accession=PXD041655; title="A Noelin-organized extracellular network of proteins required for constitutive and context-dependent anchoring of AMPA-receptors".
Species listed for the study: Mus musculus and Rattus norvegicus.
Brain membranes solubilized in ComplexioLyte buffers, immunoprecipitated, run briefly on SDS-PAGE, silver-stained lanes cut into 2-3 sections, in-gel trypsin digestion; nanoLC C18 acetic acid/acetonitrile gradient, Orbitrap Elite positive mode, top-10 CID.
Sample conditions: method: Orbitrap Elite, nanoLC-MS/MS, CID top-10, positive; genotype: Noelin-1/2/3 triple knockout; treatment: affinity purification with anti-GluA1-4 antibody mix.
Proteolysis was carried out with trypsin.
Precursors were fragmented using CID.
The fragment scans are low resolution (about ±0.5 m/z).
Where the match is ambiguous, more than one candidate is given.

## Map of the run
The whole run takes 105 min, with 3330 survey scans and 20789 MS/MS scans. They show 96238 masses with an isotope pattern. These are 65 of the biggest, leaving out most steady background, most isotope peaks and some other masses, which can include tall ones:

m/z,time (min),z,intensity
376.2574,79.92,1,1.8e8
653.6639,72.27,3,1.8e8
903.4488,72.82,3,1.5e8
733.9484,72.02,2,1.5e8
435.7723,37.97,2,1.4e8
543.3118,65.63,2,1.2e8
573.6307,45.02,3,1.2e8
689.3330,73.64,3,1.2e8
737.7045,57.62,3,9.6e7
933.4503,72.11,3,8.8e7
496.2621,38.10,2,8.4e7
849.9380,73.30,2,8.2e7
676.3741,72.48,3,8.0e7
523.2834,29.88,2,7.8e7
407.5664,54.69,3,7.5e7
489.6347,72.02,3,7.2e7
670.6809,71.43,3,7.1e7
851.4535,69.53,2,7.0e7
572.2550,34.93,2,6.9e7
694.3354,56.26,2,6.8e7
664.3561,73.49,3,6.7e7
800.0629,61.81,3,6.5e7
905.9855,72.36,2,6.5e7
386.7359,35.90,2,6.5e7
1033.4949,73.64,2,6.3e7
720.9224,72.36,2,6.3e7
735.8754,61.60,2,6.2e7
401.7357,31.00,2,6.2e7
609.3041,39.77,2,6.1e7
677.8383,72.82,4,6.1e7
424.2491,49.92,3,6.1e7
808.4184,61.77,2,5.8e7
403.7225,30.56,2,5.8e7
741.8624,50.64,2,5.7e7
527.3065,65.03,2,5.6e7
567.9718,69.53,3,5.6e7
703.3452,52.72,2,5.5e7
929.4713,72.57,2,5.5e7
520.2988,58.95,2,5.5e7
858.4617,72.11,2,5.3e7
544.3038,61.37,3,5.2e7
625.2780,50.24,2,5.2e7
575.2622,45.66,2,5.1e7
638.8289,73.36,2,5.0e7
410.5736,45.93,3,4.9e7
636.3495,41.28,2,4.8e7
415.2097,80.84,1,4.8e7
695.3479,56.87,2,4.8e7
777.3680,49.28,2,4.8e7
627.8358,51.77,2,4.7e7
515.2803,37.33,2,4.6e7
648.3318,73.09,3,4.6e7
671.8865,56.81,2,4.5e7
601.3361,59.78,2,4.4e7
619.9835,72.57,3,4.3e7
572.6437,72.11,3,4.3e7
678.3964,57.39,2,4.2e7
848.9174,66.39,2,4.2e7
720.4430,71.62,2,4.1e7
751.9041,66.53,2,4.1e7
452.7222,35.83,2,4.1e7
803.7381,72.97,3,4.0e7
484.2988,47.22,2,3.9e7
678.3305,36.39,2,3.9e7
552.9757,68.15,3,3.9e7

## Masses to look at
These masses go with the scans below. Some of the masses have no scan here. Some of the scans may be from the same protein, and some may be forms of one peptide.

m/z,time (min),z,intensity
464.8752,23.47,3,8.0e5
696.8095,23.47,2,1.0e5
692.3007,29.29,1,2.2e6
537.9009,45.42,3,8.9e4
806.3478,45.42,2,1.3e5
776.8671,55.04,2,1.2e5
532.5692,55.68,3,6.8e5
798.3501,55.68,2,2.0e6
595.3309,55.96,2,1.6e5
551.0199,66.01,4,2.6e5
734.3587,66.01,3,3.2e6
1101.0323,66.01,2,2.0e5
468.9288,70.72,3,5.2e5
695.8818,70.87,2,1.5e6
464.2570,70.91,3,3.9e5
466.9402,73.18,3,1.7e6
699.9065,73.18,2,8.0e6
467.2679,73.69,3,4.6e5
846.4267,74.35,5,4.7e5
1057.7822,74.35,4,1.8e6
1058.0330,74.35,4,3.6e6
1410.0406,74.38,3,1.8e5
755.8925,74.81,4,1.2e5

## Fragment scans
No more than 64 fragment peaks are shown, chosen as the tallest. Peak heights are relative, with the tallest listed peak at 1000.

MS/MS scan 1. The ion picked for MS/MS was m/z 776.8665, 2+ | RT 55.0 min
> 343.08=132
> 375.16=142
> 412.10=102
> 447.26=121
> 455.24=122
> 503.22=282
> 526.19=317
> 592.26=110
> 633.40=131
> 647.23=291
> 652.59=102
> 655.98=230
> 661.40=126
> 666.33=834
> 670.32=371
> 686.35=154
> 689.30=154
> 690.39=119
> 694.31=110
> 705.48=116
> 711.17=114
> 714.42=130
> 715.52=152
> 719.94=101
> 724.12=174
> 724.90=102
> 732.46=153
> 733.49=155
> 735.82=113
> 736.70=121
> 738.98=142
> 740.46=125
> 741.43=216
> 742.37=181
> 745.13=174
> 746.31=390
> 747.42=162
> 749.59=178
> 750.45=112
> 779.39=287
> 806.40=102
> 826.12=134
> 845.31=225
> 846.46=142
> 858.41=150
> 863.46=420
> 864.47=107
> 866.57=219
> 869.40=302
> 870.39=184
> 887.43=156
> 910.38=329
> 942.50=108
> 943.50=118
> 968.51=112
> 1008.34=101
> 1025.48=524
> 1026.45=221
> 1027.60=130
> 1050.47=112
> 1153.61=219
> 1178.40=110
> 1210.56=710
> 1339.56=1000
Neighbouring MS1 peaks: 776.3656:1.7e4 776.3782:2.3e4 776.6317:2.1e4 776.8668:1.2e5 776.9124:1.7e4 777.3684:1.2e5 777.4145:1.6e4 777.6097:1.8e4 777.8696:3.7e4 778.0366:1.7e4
Best hit: NVEGQDMLYQS(fo)LK (0.90)
From: AP-2 complex subunit beta (Ap2b1, Q9DBG3) (or a close relative)
Explained peaks: 343.08 = b3, 375.16 = y3, 503.22 = y4, 666.33 = y5, 670.32 = y11²⁺, 719.94 = y12²⁺, 779.39 = y6, 869.40 = b8-H2O, 887.43 = b8, 910.38 = y7, 1025.48 = y8, 1026.45 = y8 isotope, 1050.47 = b9, 1153.61 = y9, 1178.40 = b10, 1210.56 = y10, 1339.56 = y11

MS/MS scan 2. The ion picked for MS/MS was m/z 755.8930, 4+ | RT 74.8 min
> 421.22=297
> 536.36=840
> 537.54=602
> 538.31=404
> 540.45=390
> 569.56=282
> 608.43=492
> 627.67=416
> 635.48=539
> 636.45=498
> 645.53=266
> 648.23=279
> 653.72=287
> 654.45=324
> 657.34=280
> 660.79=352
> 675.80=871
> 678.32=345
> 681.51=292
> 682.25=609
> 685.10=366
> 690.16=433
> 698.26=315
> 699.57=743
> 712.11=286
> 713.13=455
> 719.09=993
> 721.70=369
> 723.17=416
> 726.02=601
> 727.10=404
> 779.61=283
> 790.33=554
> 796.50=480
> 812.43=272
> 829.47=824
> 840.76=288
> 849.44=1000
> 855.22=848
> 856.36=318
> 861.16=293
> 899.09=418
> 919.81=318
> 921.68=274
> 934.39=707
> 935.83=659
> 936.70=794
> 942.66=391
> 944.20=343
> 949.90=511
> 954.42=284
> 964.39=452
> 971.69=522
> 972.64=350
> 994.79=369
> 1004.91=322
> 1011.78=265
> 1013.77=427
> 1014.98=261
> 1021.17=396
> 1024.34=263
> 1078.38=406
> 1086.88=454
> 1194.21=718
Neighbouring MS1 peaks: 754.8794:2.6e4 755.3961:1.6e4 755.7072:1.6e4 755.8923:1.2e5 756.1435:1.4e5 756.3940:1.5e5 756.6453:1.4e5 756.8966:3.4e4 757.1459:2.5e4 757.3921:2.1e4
Best hit: LASQANIAQVLAELK(fo)EYATEVDVDFVR (0.55) or LAS(fo)QANIAQVLAELKEYATEVDVDFVR (0.15) or (fo)-LASQANIAQVLAELKEYATEVDVDFVR (0.10)
These differ only in where the modification sits.
From: AP-2 complex subunit beta (Ap2b1, Q9DBG3) (or a close relative), if the peptide is right
Explained peaks for the first candidate: 421.22 = y3, 536.36 = y4, 635.48 = y5, 657.34 = y11²⁺, 681.51 = b7-NH3, 712.11 = b14²⁺, 790.33 = b15²⁺, 849.44 = y7, 971.69 = b18²⁺, 1086.88 = b20²⁺

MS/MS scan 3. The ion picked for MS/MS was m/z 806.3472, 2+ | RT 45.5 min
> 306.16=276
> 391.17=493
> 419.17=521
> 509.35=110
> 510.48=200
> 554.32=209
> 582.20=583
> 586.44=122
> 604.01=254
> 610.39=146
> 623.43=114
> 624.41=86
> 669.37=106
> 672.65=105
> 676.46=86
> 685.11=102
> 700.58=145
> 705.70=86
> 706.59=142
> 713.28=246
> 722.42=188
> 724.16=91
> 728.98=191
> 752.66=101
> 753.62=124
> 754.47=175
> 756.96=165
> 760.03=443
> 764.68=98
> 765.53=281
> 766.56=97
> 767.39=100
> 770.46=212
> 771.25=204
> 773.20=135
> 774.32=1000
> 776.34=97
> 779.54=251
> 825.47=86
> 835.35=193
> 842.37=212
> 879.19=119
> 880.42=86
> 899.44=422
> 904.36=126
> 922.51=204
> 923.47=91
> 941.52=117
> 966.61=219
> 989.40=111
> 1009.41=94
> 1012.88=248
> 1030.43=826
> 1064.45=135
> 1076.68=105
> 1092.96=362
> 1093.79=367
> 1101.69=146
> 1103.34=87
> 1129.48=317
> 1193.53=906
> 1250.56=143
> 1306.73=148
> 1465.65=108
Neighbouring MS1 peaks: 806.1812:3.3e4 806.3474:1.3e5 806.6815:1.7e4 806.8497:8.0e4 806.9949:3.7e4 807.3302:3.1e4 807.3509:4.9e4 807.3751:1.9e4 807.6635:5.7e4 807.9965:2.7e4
Best hit: (pyro)-QGHIYMEM(ox)NFTNK (0.99)
From: AP-2 complex subunit beta (Ap2b1, Q9DBG3)
Explained peaks: 306.16 = b3, 391.17 = a4, 419.17 = b4, 509.35 = y4, 554.32 = a5, 582.20 = b5, 623.43 = y5, 676.46 = b11²⁺, 713.28 = b6, 722.42 = y11²⁺, 770.46 = y6, 842.37 = b7, 899.44 = y7, 989.40 = b8, 1030.43 = y8, 1103.34 = b9, 1193.53 = y9, 1250.56 = b10, 1306.73 = y10, 1465.65 = b12

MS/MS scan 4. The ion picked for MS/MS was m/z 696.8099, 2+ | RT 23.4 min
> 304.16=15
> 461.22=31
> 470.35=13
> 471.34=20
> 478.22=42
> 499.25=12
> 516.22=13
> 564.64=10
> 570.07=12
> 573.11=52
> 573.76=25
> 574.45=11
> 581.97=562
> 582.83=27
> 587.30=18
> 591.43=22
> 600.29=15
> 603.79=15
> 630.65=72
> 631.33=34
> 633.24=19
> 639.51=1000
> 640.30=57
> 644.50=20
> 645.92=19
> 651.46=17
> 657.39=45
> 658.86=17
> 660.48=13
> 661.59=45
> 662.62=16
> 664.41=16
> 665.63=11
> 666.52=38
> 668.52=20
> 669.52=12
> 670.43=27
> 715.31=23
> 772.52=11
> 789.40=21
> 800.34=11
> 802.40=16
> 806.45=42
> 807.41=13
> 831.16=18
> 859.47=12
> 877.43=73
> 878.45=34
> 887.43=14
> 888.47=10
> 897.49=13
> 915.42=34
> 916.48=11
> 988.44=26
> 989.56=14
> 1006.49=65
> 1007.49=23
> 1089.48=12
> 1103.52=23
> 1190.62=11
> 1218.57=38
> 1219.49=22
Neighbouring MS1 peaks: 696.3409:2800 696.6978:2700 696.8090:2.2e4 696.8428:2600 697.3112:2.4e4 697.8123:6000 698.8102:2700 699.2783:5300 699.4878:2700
Best hit: DDREAQSIC(pam)ER (0.90)
From: AP-2 complex subunit beta (Ap2b1, Q9DBG3) (or a close relative)
Explained peaks: 461.22 = y3-NH3, 478.22 = y3, 581.97 = y9²⁺, 591.43 = y4, 639.51 = y10²⁺, 715.31 = b6, 789.40 = y6-NH3, 806.45 = y6, 807.41 = y6 isotope, 877.43 = y7, 878.45 = y7 isotope, 915.42 = b8, 916.48 = b8 isotope, 988.44 = y8-H2O, 989.56 = y8-H2O isotope, 1006.49 = y8, 1007.49 = y8 isotope, 1218.57 = b10, 1219.49 = b10 isotope

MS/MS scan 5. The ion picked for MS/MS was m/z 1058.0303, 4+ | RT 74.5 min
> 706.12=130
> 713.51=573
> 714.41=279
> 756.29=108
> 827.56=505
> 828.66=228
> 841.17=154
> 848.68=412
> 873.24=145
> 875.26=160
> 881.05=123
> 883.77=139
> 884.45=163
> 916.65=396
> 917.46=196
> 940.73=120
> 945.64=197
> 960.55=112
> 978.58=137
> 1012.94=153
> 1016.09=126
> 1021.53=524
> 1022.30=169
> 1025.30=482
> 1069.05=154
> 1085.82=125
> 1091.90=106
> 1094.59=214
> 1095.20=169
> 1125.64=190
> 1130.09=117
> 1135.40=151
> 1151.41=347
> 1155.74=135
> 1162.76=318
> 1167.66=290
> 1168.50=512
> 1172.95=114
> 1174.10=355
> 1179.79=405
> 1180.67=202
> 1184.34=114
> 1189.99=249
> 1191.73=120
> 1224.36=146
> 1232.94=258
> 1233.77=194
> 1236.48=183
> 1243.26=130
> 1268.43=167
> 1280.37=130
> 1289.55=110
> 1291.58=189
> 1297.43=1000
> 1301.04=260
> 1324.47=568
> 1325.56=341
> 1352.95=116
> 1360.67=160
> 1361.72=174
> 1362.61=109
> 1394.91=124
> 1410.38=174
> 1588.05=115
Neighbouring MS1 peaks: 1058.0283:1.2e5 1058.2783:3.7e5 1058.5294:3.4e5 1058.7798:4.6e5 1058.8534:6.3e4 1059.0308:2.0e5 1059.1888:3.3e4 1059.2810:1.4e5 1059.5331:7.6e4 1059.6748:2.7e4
Best hit: DLIADSNPMVVANAVAALSEISESHPN(deam)SNLLDLNPQNINK (0.30) or DLIADSNPMVVANAVAALSEISESHPNSN(deam)LLDLNPQNINK (0.25) or DLIADSNPMVVAN(deam)AVAALSEISESHPNSNLLDLNPQNINK (0.10) or DLIADSN(deam)PMVVANAVAALSEISESHPNSNLLDLNPQNINK (0.05)
These differ only in where the modification sits.
From: AP-2 complex subunit beta (Ap2b1, Q9DBG3), if the peptide is right
Explained peaks for the first candidate: 713.51 = y6, 714.41 = y6 isotope, 827.56 = y7, 828.66 = y7 isotope, 883.77 = y24³⁺ or b18²⁺, 916.65 = y16²⁺, 940.73 = y8, 1091.90 = b22²⁺ or y31³⁺, 1155.74 = b11, 1168.50 = y10, 1232.94 = y22²⁺, 1268.43 = b25²⁺, 1289.55 = y23²⁺, 1324.47 = y24²⁺, 1360.67 = y25²⁺, 1588.05 = b31²⁺

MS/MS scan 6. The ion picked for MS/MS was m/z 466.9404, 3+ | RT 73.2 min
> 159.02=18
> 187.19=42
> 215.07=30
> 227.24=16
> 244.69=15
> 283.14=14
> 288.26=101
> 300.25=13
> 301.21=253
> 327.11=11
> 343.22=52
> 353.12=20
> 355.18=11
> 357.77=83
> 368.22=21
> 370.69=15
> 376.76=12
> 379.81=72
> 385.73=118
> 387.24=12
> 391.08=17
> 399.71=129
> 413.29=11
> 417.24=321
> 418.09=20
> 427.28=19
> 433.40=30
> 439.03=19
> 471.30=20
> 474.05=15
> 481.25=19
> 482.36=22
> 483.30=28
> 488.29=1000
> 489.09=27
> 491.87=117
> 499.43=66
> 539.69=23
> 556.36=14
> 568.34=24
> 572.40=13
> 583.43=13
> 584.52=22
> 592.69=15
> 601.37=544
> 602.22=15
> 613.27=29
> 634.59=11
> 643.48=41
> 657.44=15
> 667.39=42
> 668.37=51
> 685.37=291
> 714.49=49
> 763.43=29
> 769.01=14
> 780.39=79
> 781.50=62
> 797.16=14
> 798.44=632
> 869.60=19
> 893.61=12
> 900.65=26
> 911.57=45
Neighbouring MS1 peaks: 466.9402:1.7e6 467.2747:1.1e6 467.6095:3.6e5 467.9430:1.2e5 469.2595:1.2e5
Best hit: LTNGIWILAELR (0.99)
From: AP-2 complex subunit beta (Ap2b1, Q9DBG3)
Explained peaks: 187.19 = a2, 215.07 = b2, 288.26 = y2, 301.21 = a3 or y5²⁺, 343.22 = b6²⁺, 357.77 = y6²⁺, 368.22 = b4-H2O, 399.71 = b7²⁺, 417.24 = y3, 418.09 = y3 isotope, 482.36 = b5-NH3, 488.29 = y4, 489.09 = y4 isotope, 491.87 = b9²⁺, 499.43 = b5, 601.37 = y5, 602.22 = y5 isotope, 643.48 = y11²⁺, 667.39 = b6-H2O, 668.37 = b6-NH3, 685.37 = b6, 714.49 = y6, 798.44 = b7, 900.65 = y7, 911.57 = b8

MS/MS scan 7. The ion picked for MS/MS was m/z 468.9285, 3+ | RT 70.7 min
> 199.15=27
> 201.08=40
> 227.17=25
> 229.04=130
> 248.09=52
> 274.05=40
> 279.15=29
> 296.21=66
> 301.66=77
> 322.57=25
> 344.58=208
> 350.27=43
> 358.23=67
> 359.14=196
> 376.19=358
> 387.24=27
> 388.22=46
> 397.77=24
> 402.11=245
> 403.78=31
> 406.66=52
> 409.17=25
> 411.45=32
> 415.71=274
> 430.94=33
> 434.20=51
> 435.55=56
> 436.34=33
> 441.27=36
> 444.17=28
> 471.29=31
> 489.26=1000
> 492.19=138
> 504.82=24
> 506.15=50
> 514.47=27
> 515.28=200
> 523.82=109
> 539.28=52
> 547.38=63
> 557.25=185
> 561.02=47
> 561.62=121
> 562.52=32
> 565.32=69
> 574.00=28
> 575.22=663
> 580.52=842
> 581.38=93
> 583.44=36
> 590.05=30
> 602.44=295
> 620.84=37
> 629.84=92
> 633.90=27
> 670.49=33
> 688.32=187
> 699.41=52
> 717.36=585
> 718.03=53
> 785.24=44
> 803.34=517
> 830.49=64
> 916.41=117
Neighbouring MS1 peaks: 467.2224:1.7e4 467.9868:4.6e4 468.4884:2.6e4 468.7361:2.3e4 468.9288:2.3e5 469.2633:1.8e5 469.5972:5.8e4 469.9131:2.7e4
Best hit: C(pam)VSTLLDLIQTK (0.70)
From: AP-2 complex subunit beta (Ap2b1, Q9DBG3) (or a close relative), if the peptide is right
Explained peaks: 248.09 = y2, 274.05 = b2, 344.58 = b6²⁺, 359.14 = y6²⁺ or y3-NH3, 376.19 = y3, 402.11 = b7²⁺, 415.71 = y7²⁺, 444.17 = b4-H2O, 471.29 = y4-H2O, 489.26 = y4, 515.28 = b9²⁺, 557.25 = b5-H2O or y10-H2O²⁺, 575.22 = b5, 602.44 = y5, 629.84 = b11²⁺, 688.32 = b6, 717.36 = y6, 803.34 = b7, 830.49 = y7, 916.41 = b8

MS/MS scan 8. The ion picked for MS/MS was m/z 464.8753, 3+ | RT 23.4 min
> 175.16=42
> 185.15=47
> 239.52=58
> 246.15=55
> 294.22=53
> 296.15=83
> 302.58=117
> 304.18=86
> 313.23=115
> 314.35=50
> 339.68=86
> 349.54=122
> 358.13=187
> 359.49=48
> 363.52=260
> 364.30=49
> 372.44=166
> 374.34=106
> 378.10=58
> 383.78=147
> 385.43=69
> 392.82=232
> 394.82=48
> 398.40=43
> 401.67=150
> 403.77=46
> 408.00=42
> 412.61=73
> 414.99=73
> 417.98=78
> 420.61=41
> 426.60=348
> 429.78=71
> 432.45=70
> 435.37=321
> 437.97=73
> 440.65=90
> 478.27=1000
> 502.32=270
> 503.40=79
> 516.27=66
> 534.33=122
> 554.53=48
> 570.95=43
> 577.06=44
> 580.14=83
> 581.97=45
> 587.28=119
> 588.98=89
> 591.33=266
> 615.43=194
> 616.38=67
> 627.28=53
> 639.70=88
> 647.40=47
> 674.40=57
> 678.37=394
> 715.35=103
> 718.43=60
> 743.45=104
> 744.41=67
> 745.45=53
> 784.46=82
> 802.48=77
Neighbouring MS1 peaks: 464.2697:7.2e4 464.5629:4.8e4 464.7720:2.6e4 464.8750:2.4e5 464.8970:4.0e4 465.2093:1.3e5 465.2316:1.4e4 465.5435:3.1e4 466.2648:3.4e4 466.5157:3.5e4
The same neutral mass as scan 4, at another charge and at about the same time. A modification may sit on another residue here, which would move the fragments between the two sites. Recurring here: scan 4's b6, y3, y4, y9²⁺ and y10²⁺.
Best hit: DDREAQSIC(cam)E(me)R (0.90)
From: AP-2 complex subunit beta (Ap2b1, Q9DBG3) (or a close relative)
Explained peaks: 175.16 = y1, 294.22 = b5²⁺, 296.15 = y4²⁺, 339.68 = y5²⁺, 358.13 = b6²⁺, 392.82 = b7-H2O²⁺, 401.67 = b7²⁺, 403.77 = y6²⁺, 426.60 = y10³⁺, 478.27 = y3, 516.27 = b4, 581.97 = y9²⁺, 587.28 = b5, 591.33 = y4, 639.70 = y10²⁺, 678.37 = y5, 715.35 = b6, 802.48 = b7

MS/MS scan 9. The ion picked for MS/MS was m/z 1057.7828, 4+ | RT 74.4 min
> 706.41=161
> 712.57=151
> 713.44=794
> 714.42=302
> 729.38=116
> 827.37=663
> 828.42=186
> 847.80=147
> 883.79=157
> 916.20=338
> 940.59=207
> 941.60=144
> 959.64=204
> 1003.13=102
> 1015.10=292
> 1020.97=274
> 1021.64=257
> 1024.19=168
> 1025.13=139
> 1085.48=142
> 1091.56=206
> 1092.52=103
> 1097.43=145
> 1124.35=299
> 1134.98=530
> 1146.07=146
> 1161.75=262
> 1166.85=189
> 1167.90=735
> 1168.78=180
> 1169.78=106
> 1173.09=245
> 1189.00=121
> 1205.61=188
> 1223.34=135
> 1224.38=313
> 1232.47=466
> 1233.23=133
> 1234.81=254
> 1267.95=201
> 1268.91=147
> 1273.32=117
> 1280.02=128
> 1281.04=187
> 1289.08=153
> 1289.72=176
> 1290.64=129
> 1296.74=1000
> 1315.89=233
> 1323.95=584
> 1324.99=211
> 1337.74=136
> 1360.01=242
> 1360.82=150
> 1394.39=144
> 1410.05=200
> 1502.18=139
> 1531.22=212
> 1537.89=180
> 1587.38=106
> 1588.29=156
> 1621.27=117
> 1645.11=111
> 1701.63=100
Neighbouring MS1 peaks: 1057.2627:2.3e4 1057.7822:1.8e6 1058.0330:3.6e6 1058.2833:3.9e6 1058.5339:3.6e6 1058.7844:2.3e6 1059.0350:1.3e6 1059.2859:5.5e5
Best hit: DLIADSNPMVVANAVAALSEISESHPNSNLLDLNPQNINK (0.99)
From: AP-2 complex subunit beta (Ap2b1, Q9DBG3)
Explained peaks: 713.44 = y6, 714.42 = y6 isotope, 729.38 = b7, 827.37 = y7, 828.42 = y7 isotope, 916.20 = y16²⁺, 940.59 = y8, 941.60 = y8 isotope, 959.64 = y17²⁺, 1024.19 = y18²⁺, 1091.56 = b22²⁺ or y31³⁺, 1124.35 = y20²⁺, 1134.98 = y32³⁺, 1189.00 = y21²⁺, 1205.61 = y34³⁺, 1232.47 = y22²⁺, 1289.08 = y23²⁺, 1296.74 = y37³⁺, 1323.95 = y24²⁺, 1360.01 = y25²⁺, 1502.18 = y28²⁺, 1531.22 = b30²⁺, 1645.11 = b32²⁺, 1701.63 = b33²⁺

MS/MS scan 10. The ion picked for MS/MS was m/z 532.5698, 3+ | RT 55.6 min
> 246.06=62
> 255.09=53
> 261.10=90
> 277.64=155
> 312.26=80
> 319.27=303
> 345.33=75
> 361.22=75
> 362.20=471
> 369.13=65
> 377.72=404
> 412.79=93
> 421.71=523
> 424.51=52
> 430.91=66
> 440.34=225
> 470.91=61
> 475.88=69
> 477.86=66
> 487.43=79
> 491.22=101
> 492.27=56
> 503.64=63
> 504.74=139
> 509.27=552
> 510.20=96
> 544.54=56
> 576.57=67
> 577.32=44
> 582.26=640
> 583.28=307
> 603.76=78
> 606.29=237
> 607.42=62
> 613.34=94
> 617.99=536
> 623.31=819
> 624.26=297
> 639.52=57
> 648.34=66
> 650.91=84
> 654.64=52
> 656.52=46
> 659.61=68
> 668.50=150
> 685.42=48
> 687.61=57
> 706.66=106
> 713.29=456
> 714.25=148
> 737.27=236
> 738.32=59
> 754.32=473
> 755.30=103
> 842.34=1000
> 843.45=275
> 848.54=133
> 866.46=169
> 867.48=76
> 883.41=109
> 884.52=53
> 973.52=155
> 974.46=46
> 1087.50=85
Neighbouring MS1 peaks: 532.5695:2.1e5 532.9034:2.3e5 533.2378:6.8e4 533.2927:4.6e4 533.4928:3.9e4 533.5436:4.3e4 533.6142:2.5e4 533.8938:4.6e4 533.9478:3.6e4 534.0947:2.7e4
Compared with scan 3, the neutral mass is about 15.99 Da lighter. The peaks in common include scan 3's b5, b6, b7, y4 and y5. Moved by the same mass, divided by the ion's charge: scan 3's b8 to 973.52, b9 to 1087.50, b11²⁺ to 668.50, y6 to 754.32, y7 to 883.41.
Best hit: (pyro)-QGHIYMEMNFTNK (0.99)
From: AP-2 complex subunit beta (Ap2b1, Q9DBG3)
Explained peaks: 255.09 = y4²⁺, 261.10 = y2, 312.26 = y5²⁺, 362.20 = y3, 377.72 = y6²⁺, 412.79 = b7-H2O²⁺, 421.71 = b7²⁺, 487.43 = b8²⁺, 491.22 = y4-H2O, 509.27 = y4, 510.20 = y4 isotope, 582.26 = b5, 583.28 = b5 isotope, 606.29 = y5-NH3, 607.42 = y5-NH3 isotope, 617.99 = b10²⁺, 623.31 = y5, 624.26 = y5 isotope, 668.50 = b11²⁺, 713.29 = b6, 754.32 = y6, 755.30 = y6 isotope, 842.34 = b7, 843.45 = b7 isotope, 883.41 = y7, 884.52 = y7 isotope, 973.52 = b8, 974.46 = b8 isotope, 1087.50 = b9

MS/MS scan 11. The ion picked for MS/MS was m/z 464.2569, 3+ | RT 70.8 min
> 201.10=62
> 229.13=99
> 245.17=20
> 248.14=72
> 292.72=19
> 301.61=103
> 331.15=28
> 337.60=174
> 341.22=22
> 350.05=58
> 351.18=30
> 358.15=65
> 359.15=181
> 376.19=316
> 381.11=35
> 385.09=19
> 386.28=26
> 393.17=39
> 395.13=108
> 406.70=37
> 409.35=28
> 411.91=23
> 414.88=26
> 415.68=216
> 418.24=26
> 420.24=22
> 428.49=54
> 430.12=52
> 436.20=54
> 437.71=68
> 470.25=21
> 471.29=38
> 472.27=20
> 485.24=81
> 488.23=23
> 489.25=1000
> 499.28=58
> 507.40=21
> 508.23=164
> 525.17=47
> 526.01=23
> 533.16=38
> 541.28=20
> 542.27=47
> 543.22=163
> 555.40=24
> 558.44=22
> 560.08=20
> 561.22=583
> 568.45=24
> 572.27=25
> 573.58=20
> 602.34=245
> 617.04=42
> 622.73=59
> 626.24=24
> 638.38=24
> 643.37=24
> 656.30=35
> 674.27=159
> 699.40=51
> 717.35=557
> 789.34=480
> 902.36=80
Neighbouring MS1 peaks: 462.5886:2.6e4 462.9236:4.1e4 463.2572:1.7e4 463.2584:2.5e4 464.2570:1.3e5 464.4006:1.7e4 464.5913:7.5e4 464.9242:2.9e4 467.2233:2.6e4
Best hit: C(cam)VSTLLDLIQTK (0.99)
From: AP-2 complex subunit beta (Ap2b1, Q9DBG3) (or a close relative)
Explained peaks: 248.14 = y2, 301.61 = y5²⁺, 337.60 = b6²⁺, 358.15 = y3-H2O, 359.15 = y6²⁺ or y3-NH3, 376.19 = y3, 395.13 = b7²⁺, 415.68 = y7²⁺, 430.12 = b4-H2O, 471.29 = y4-H2O, 489.25 = y4, 508.23 = b9²⁺, 543.22 = b5-H2O, 561.22 = b5, 572.27 = b10²⁺, 602.34 = y5, 656.30 = b6-H2O, 674.27 = b6, 717.35 = y6, 789.34 = b7, 902.36 = b8

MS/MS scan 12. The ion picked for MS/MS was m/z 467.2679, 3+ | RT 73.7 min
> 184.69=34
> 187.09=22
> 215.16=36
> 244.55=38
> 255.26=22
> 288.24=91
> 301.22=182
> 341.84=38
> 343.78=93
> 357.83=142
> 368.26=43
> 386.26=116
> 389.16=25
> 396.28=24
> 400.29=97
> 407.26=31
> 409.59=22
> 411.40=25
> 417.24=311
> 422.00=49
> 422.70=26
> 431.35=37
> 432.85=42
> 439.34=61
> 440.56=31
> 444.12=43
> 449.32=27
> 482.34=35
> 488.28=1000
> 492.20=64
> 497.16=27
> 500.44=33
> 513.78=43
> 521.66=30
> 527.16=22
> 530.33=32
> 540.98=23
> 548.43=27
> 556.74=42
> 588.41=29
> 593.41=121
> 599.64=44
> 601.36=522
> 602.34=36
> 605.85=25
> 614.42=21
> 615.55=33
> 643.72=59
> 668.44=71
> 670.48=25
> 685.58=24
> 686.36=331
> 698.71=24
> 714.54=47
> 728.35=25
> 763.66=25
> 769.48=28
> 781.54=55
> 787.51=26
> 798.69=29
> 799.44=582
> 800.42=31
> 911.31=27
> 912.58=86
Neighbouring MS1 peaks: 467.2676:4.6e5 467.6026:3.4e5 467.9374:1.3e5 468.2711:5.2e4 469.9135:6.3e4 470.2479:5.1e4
Relative to scan 6, the neutral mass is about 0.98 Da heavier. Shared peaks include scan 6's b2, y2, y3, y4, y5, y6 and y6²⁺.
Best hit: LTN(deam)GIWILAELR (0.75)
From: AP-2 complex subunit beta (Ap2b1, Q9DBG3), if the peptide is right
Explained peaks: 215.16 = b2, 288.24 = y2, 301.22 = y5²⁺, 343.78 = b6²⁺, 357.83 = y6²⁺, 400.29 = b7²⁺ or y3-NH3, 417.24 = y3, 488.28 = y4, 593.41 = y10²⁺, 601.36 = y5, 602.34 = y5 isotope, 686.36 = b6, 714.54 = y6, 799.44 = b7, 800.42 = b7 isotope, 912.58 = b8

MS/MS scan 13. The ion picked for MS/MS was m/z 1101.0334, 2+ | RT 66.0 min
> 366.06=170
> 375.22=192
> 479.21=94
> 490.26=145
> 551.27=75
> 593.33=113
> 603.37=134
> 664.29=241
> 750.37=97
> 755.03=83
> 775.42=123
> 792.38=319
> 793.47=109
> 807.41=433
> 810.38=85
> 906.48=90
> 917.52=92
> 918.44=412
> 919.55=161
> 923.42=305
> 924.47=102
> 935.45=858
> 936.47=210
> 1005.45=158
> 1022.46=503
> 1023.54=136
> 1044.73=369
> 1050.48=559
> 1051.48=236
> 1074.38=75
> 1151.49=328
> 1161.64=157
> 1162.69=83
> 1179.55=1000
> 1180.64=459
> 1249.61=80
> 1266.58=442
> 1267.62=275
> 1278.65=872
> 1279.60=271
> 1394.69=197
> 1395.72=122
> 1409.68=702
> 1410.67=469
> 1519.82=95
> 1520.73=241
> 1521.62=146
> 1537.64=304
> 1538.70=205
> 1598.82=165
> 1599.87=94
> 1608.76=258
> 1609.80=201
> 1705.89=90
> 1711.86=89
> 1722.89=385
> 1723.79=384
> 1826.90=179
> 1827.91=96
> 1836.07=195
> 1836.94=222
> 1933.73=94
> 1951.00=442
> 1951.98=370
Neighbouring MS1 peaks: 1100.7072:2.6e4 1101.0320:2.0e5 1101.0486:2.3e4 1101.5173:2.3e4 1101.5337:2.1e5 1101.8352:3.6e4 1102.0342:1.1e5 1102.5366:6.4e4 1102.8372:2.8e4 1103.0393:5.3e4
Best hit: LHDINAQMVEDQGFLDSLR (0.99)
From: AP-2 complex subunit beta (Ap2b1, Q9DBG3)
Explained peaks: 366.06 = b3, 375.22 = y3, 479.21 = b4, 490.26 = y4, 593.33 = b5, 603.37 = y5, 664.29 = b6, 750.37 = y6, 775.42 = b7-NH3, 792.38 = b7, 793.47 = b7 isotope, 807.41 = y7, 906.48 = b8-NH3, 917.52 = y8-H2O, 918.44 = y16²⁺ or y8-NH3, 923.42 = b8, 924.47 = b8 isotope, 935.45 = y8, 936.47 = y8 isotope, 1005.45 = b9-NH3, 1022.46 = b9, 1023.54 = b9 isotope, 1044.73 = y18²⁺, 1050.48 = y9, 1051.48 = y9 isotope, 1151.49 = b10, 1179.55 = y10, 1180.64 = y10 isotope, 1249.61 = b11-NH3, 1266.58 = b11, 1267.62 = b11 isotope, 1278.65 = y11, 1279.60 = y11 isotope, 1394.69 = b12, 1395.72 = b12 isotope, 1409.68 = y12, 1410.67 = y12 isotope, 1520.73 = y13-NH3, 1521.62 = y13-NH3 isotope, 1537.64 = y13, 1538.70 = y13 isotope, 1598.82 = b14, 1599.87 = b14 isotope, 1608.76 = y14, 1609.80 = y14 isotope, 1711.86 = b15, 1722.89 = y15, 1723.79 = y15 isotope, 1826.90 = b16, 1827.91 = b16 isotope, 1836.07 = y16, 1836.94 = y16 isotope, 1951.00 = y17, 1951.98 = y17 isotope

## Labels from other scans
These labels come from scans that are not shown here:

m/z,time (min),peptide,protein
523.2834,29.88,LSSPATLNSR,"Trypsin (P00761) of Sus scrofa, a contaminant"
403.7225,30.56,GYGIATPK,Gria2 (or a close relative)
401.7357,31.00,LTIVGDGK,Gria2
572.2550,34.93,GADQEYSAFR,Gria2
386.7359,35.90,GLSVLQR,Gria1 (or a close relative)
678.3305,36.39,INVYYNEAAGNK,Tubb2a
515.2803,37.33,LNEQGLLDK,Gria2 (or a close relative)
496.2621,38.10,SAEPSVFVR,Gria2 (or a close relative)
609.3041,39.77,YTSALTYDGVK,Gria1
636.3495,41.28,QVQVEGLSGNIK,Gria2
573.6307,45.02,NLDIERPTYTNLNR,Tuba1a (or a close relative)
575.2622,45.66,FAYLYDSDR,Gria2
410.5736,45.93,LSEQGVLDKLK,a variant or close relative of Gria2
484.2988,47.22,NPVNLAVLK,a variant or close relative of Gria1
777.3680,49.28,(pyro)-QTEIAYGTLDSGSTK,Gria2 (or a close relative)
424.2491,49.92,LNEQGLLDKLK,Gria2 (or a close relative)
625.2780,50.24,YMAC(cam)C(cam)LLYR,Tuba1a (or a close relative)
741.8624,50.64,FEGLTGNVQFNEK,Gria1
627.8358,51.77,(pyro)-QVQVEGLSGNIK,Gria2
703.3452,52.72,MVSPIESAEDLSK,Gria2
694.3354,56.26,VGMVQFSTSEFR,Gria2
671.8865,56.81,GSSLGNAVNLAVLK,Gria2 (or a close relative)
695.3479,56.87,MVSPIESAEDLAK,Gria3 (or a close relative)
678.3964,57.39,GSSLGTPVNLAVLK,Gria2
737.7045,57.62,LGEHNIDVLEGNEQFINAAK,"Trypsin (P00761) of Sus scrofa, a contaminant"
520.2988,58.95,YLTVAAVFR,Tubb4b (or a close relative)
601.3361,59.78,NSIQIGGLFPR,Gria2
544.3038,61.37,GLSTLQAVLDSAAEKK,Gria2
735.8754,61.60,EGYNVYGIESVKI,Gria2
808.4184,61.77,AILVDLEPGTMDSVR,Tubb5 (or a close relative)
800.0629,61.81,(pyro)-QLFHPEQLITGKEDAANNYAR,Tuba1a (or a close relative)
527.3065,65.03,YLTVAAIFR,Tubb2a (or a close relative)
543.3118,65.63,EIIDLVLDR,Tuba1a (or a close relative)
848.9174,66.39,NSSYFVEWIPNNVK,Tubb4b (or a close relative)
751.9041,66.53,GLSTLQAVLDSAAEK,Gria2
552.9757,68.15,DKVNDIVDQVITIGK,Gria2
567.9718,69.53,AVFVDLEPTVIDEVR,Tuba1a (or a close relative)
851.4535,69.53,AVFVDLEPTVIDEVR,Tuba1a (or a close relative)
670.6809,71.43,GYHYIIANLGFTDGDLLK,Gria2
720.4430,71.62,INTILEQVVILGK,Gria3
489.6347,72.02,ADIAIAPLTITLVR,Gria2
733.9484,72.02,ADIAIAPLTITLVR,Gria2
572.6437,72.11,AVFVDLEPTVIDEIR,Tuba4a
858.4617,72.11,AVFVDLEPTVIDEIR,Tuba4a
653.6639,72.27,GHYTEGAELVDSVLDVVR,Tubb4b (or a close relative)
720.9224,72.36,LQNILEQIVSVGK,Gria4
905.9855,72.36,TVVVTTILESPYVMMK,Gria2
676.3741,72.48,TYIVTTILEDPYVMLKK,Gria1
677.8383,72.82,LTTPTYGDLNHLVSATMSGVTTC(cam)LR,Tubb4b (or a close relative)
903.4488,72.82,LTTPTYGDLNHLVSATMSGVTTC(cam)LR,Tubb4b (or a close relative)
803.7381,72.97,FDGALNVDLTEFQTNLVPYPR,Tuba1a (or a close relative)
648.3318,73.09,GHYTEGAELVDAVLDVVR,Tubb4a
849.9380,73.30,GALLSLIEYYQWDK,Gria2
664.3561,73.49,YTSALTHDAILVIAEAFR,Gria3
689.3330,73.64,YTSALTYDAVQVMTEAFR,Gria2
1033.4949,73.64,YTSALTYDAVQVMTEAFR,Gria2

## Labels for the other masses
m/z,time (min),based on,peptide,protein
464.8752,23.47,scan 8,DDREAQSIC(cam)E(me)R,Ap2b1 (or a close relative)
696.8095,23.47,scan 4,DDREAQSIC(pam)ER,Ap2b1 (or a close relative)
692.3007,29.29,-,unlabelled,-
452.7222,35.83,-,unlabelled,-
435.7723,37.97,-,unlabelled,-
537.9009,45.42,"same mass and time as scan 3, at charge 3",(pyro)-QGHIYMEM(ox)NFTNK,Ap2b1
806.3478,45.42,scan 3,(pyro)-QGHIYMEM(ox)NFTNK,Ap2b1
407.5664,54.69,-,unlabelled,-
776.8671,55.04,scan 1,NVEGQDMLYQS(fo)LK,Ap2b1 (or a close relative)
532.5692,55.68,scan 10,(pyro)-QGHIYMEMNFTNK,Ap2b1
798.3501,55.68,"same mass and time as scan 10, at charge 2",(pyro)-QGHIYMEMNFTNK,Ap2b1
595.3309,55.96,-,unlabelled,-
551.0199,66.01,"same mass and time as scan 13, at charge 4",LHDINAQMVEDQGFLDSLR,Ap2b1
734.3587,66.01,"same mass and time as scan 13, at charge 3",LHDINAQMVEDQGFLDSLR,Ap2b1
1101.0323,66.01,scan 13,LHDINAQMVEDQGFLDSLR,Ap2b1
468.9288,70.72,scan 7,C(pam)VSTLLDLIQTK (uncertain),"Ap2b1 (or a close relative), if the peptide is right"
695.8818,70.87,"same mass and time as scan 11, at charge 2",C(cam)VSTLLDLIQTK,Ap2b1 (or a close relative)
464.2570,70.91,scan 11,C(cam)VSTLLDLIQTK,Ap2b1 (or a close relative)
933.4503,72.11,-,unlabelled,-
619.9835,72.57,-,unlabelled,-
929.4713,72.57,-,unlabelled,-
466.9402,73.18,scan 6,LTNGIWILAELR,Ap2b1
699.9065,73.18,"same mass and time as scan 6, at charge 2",LTNGIWILAELR,Ap2b1
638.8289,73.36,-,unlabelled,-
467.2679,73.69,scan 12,LTN(deam)GIWILAELR (uncertain),"Ap2b1, if the peptide is right"
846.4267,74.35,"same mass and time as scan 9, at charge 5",DLIADSNPMVVANAVAALSEISESHPNSNLLDLNPQNINK,Ap2b1
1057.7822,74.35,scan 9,DLIADSNPMVVANAVAALSEISESHPNSNLLDLNPQNINK,Ap2b1
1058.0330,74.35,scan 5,DLIADSNPMVVANAVAALSEISESHPN(deam)SNLLDLNPQNINK (only a guess),"Ap2b1, if the peptide is right"
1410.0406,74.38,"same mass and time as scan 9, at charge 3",DLIADSNPMVVANAVAALSEISESHPNSNLLDLNPQNINK,Ap2b1
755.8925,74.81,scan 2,LASQANIAQVLAELK(fo)EYATEVDVDFVR (uncertain),"Ap2b1 (or a close relative), if the peptide is right"
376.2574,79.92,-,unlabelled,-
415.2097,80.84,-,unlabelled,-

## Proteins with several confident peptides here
- Scans 1, 3, 4, 6, 8, 9, 10, 11 and 13: 7 peptides of AP-2 complex subunit beta (Ap2b1, Q9DBG3). These scans cover residues 148-206, 233-243, 391-402, 733-745 and 880-904 of its 937 residues. 3 of the peptides could also come from a close relative. Scans 2, 5, 7 and 12 may belong here too.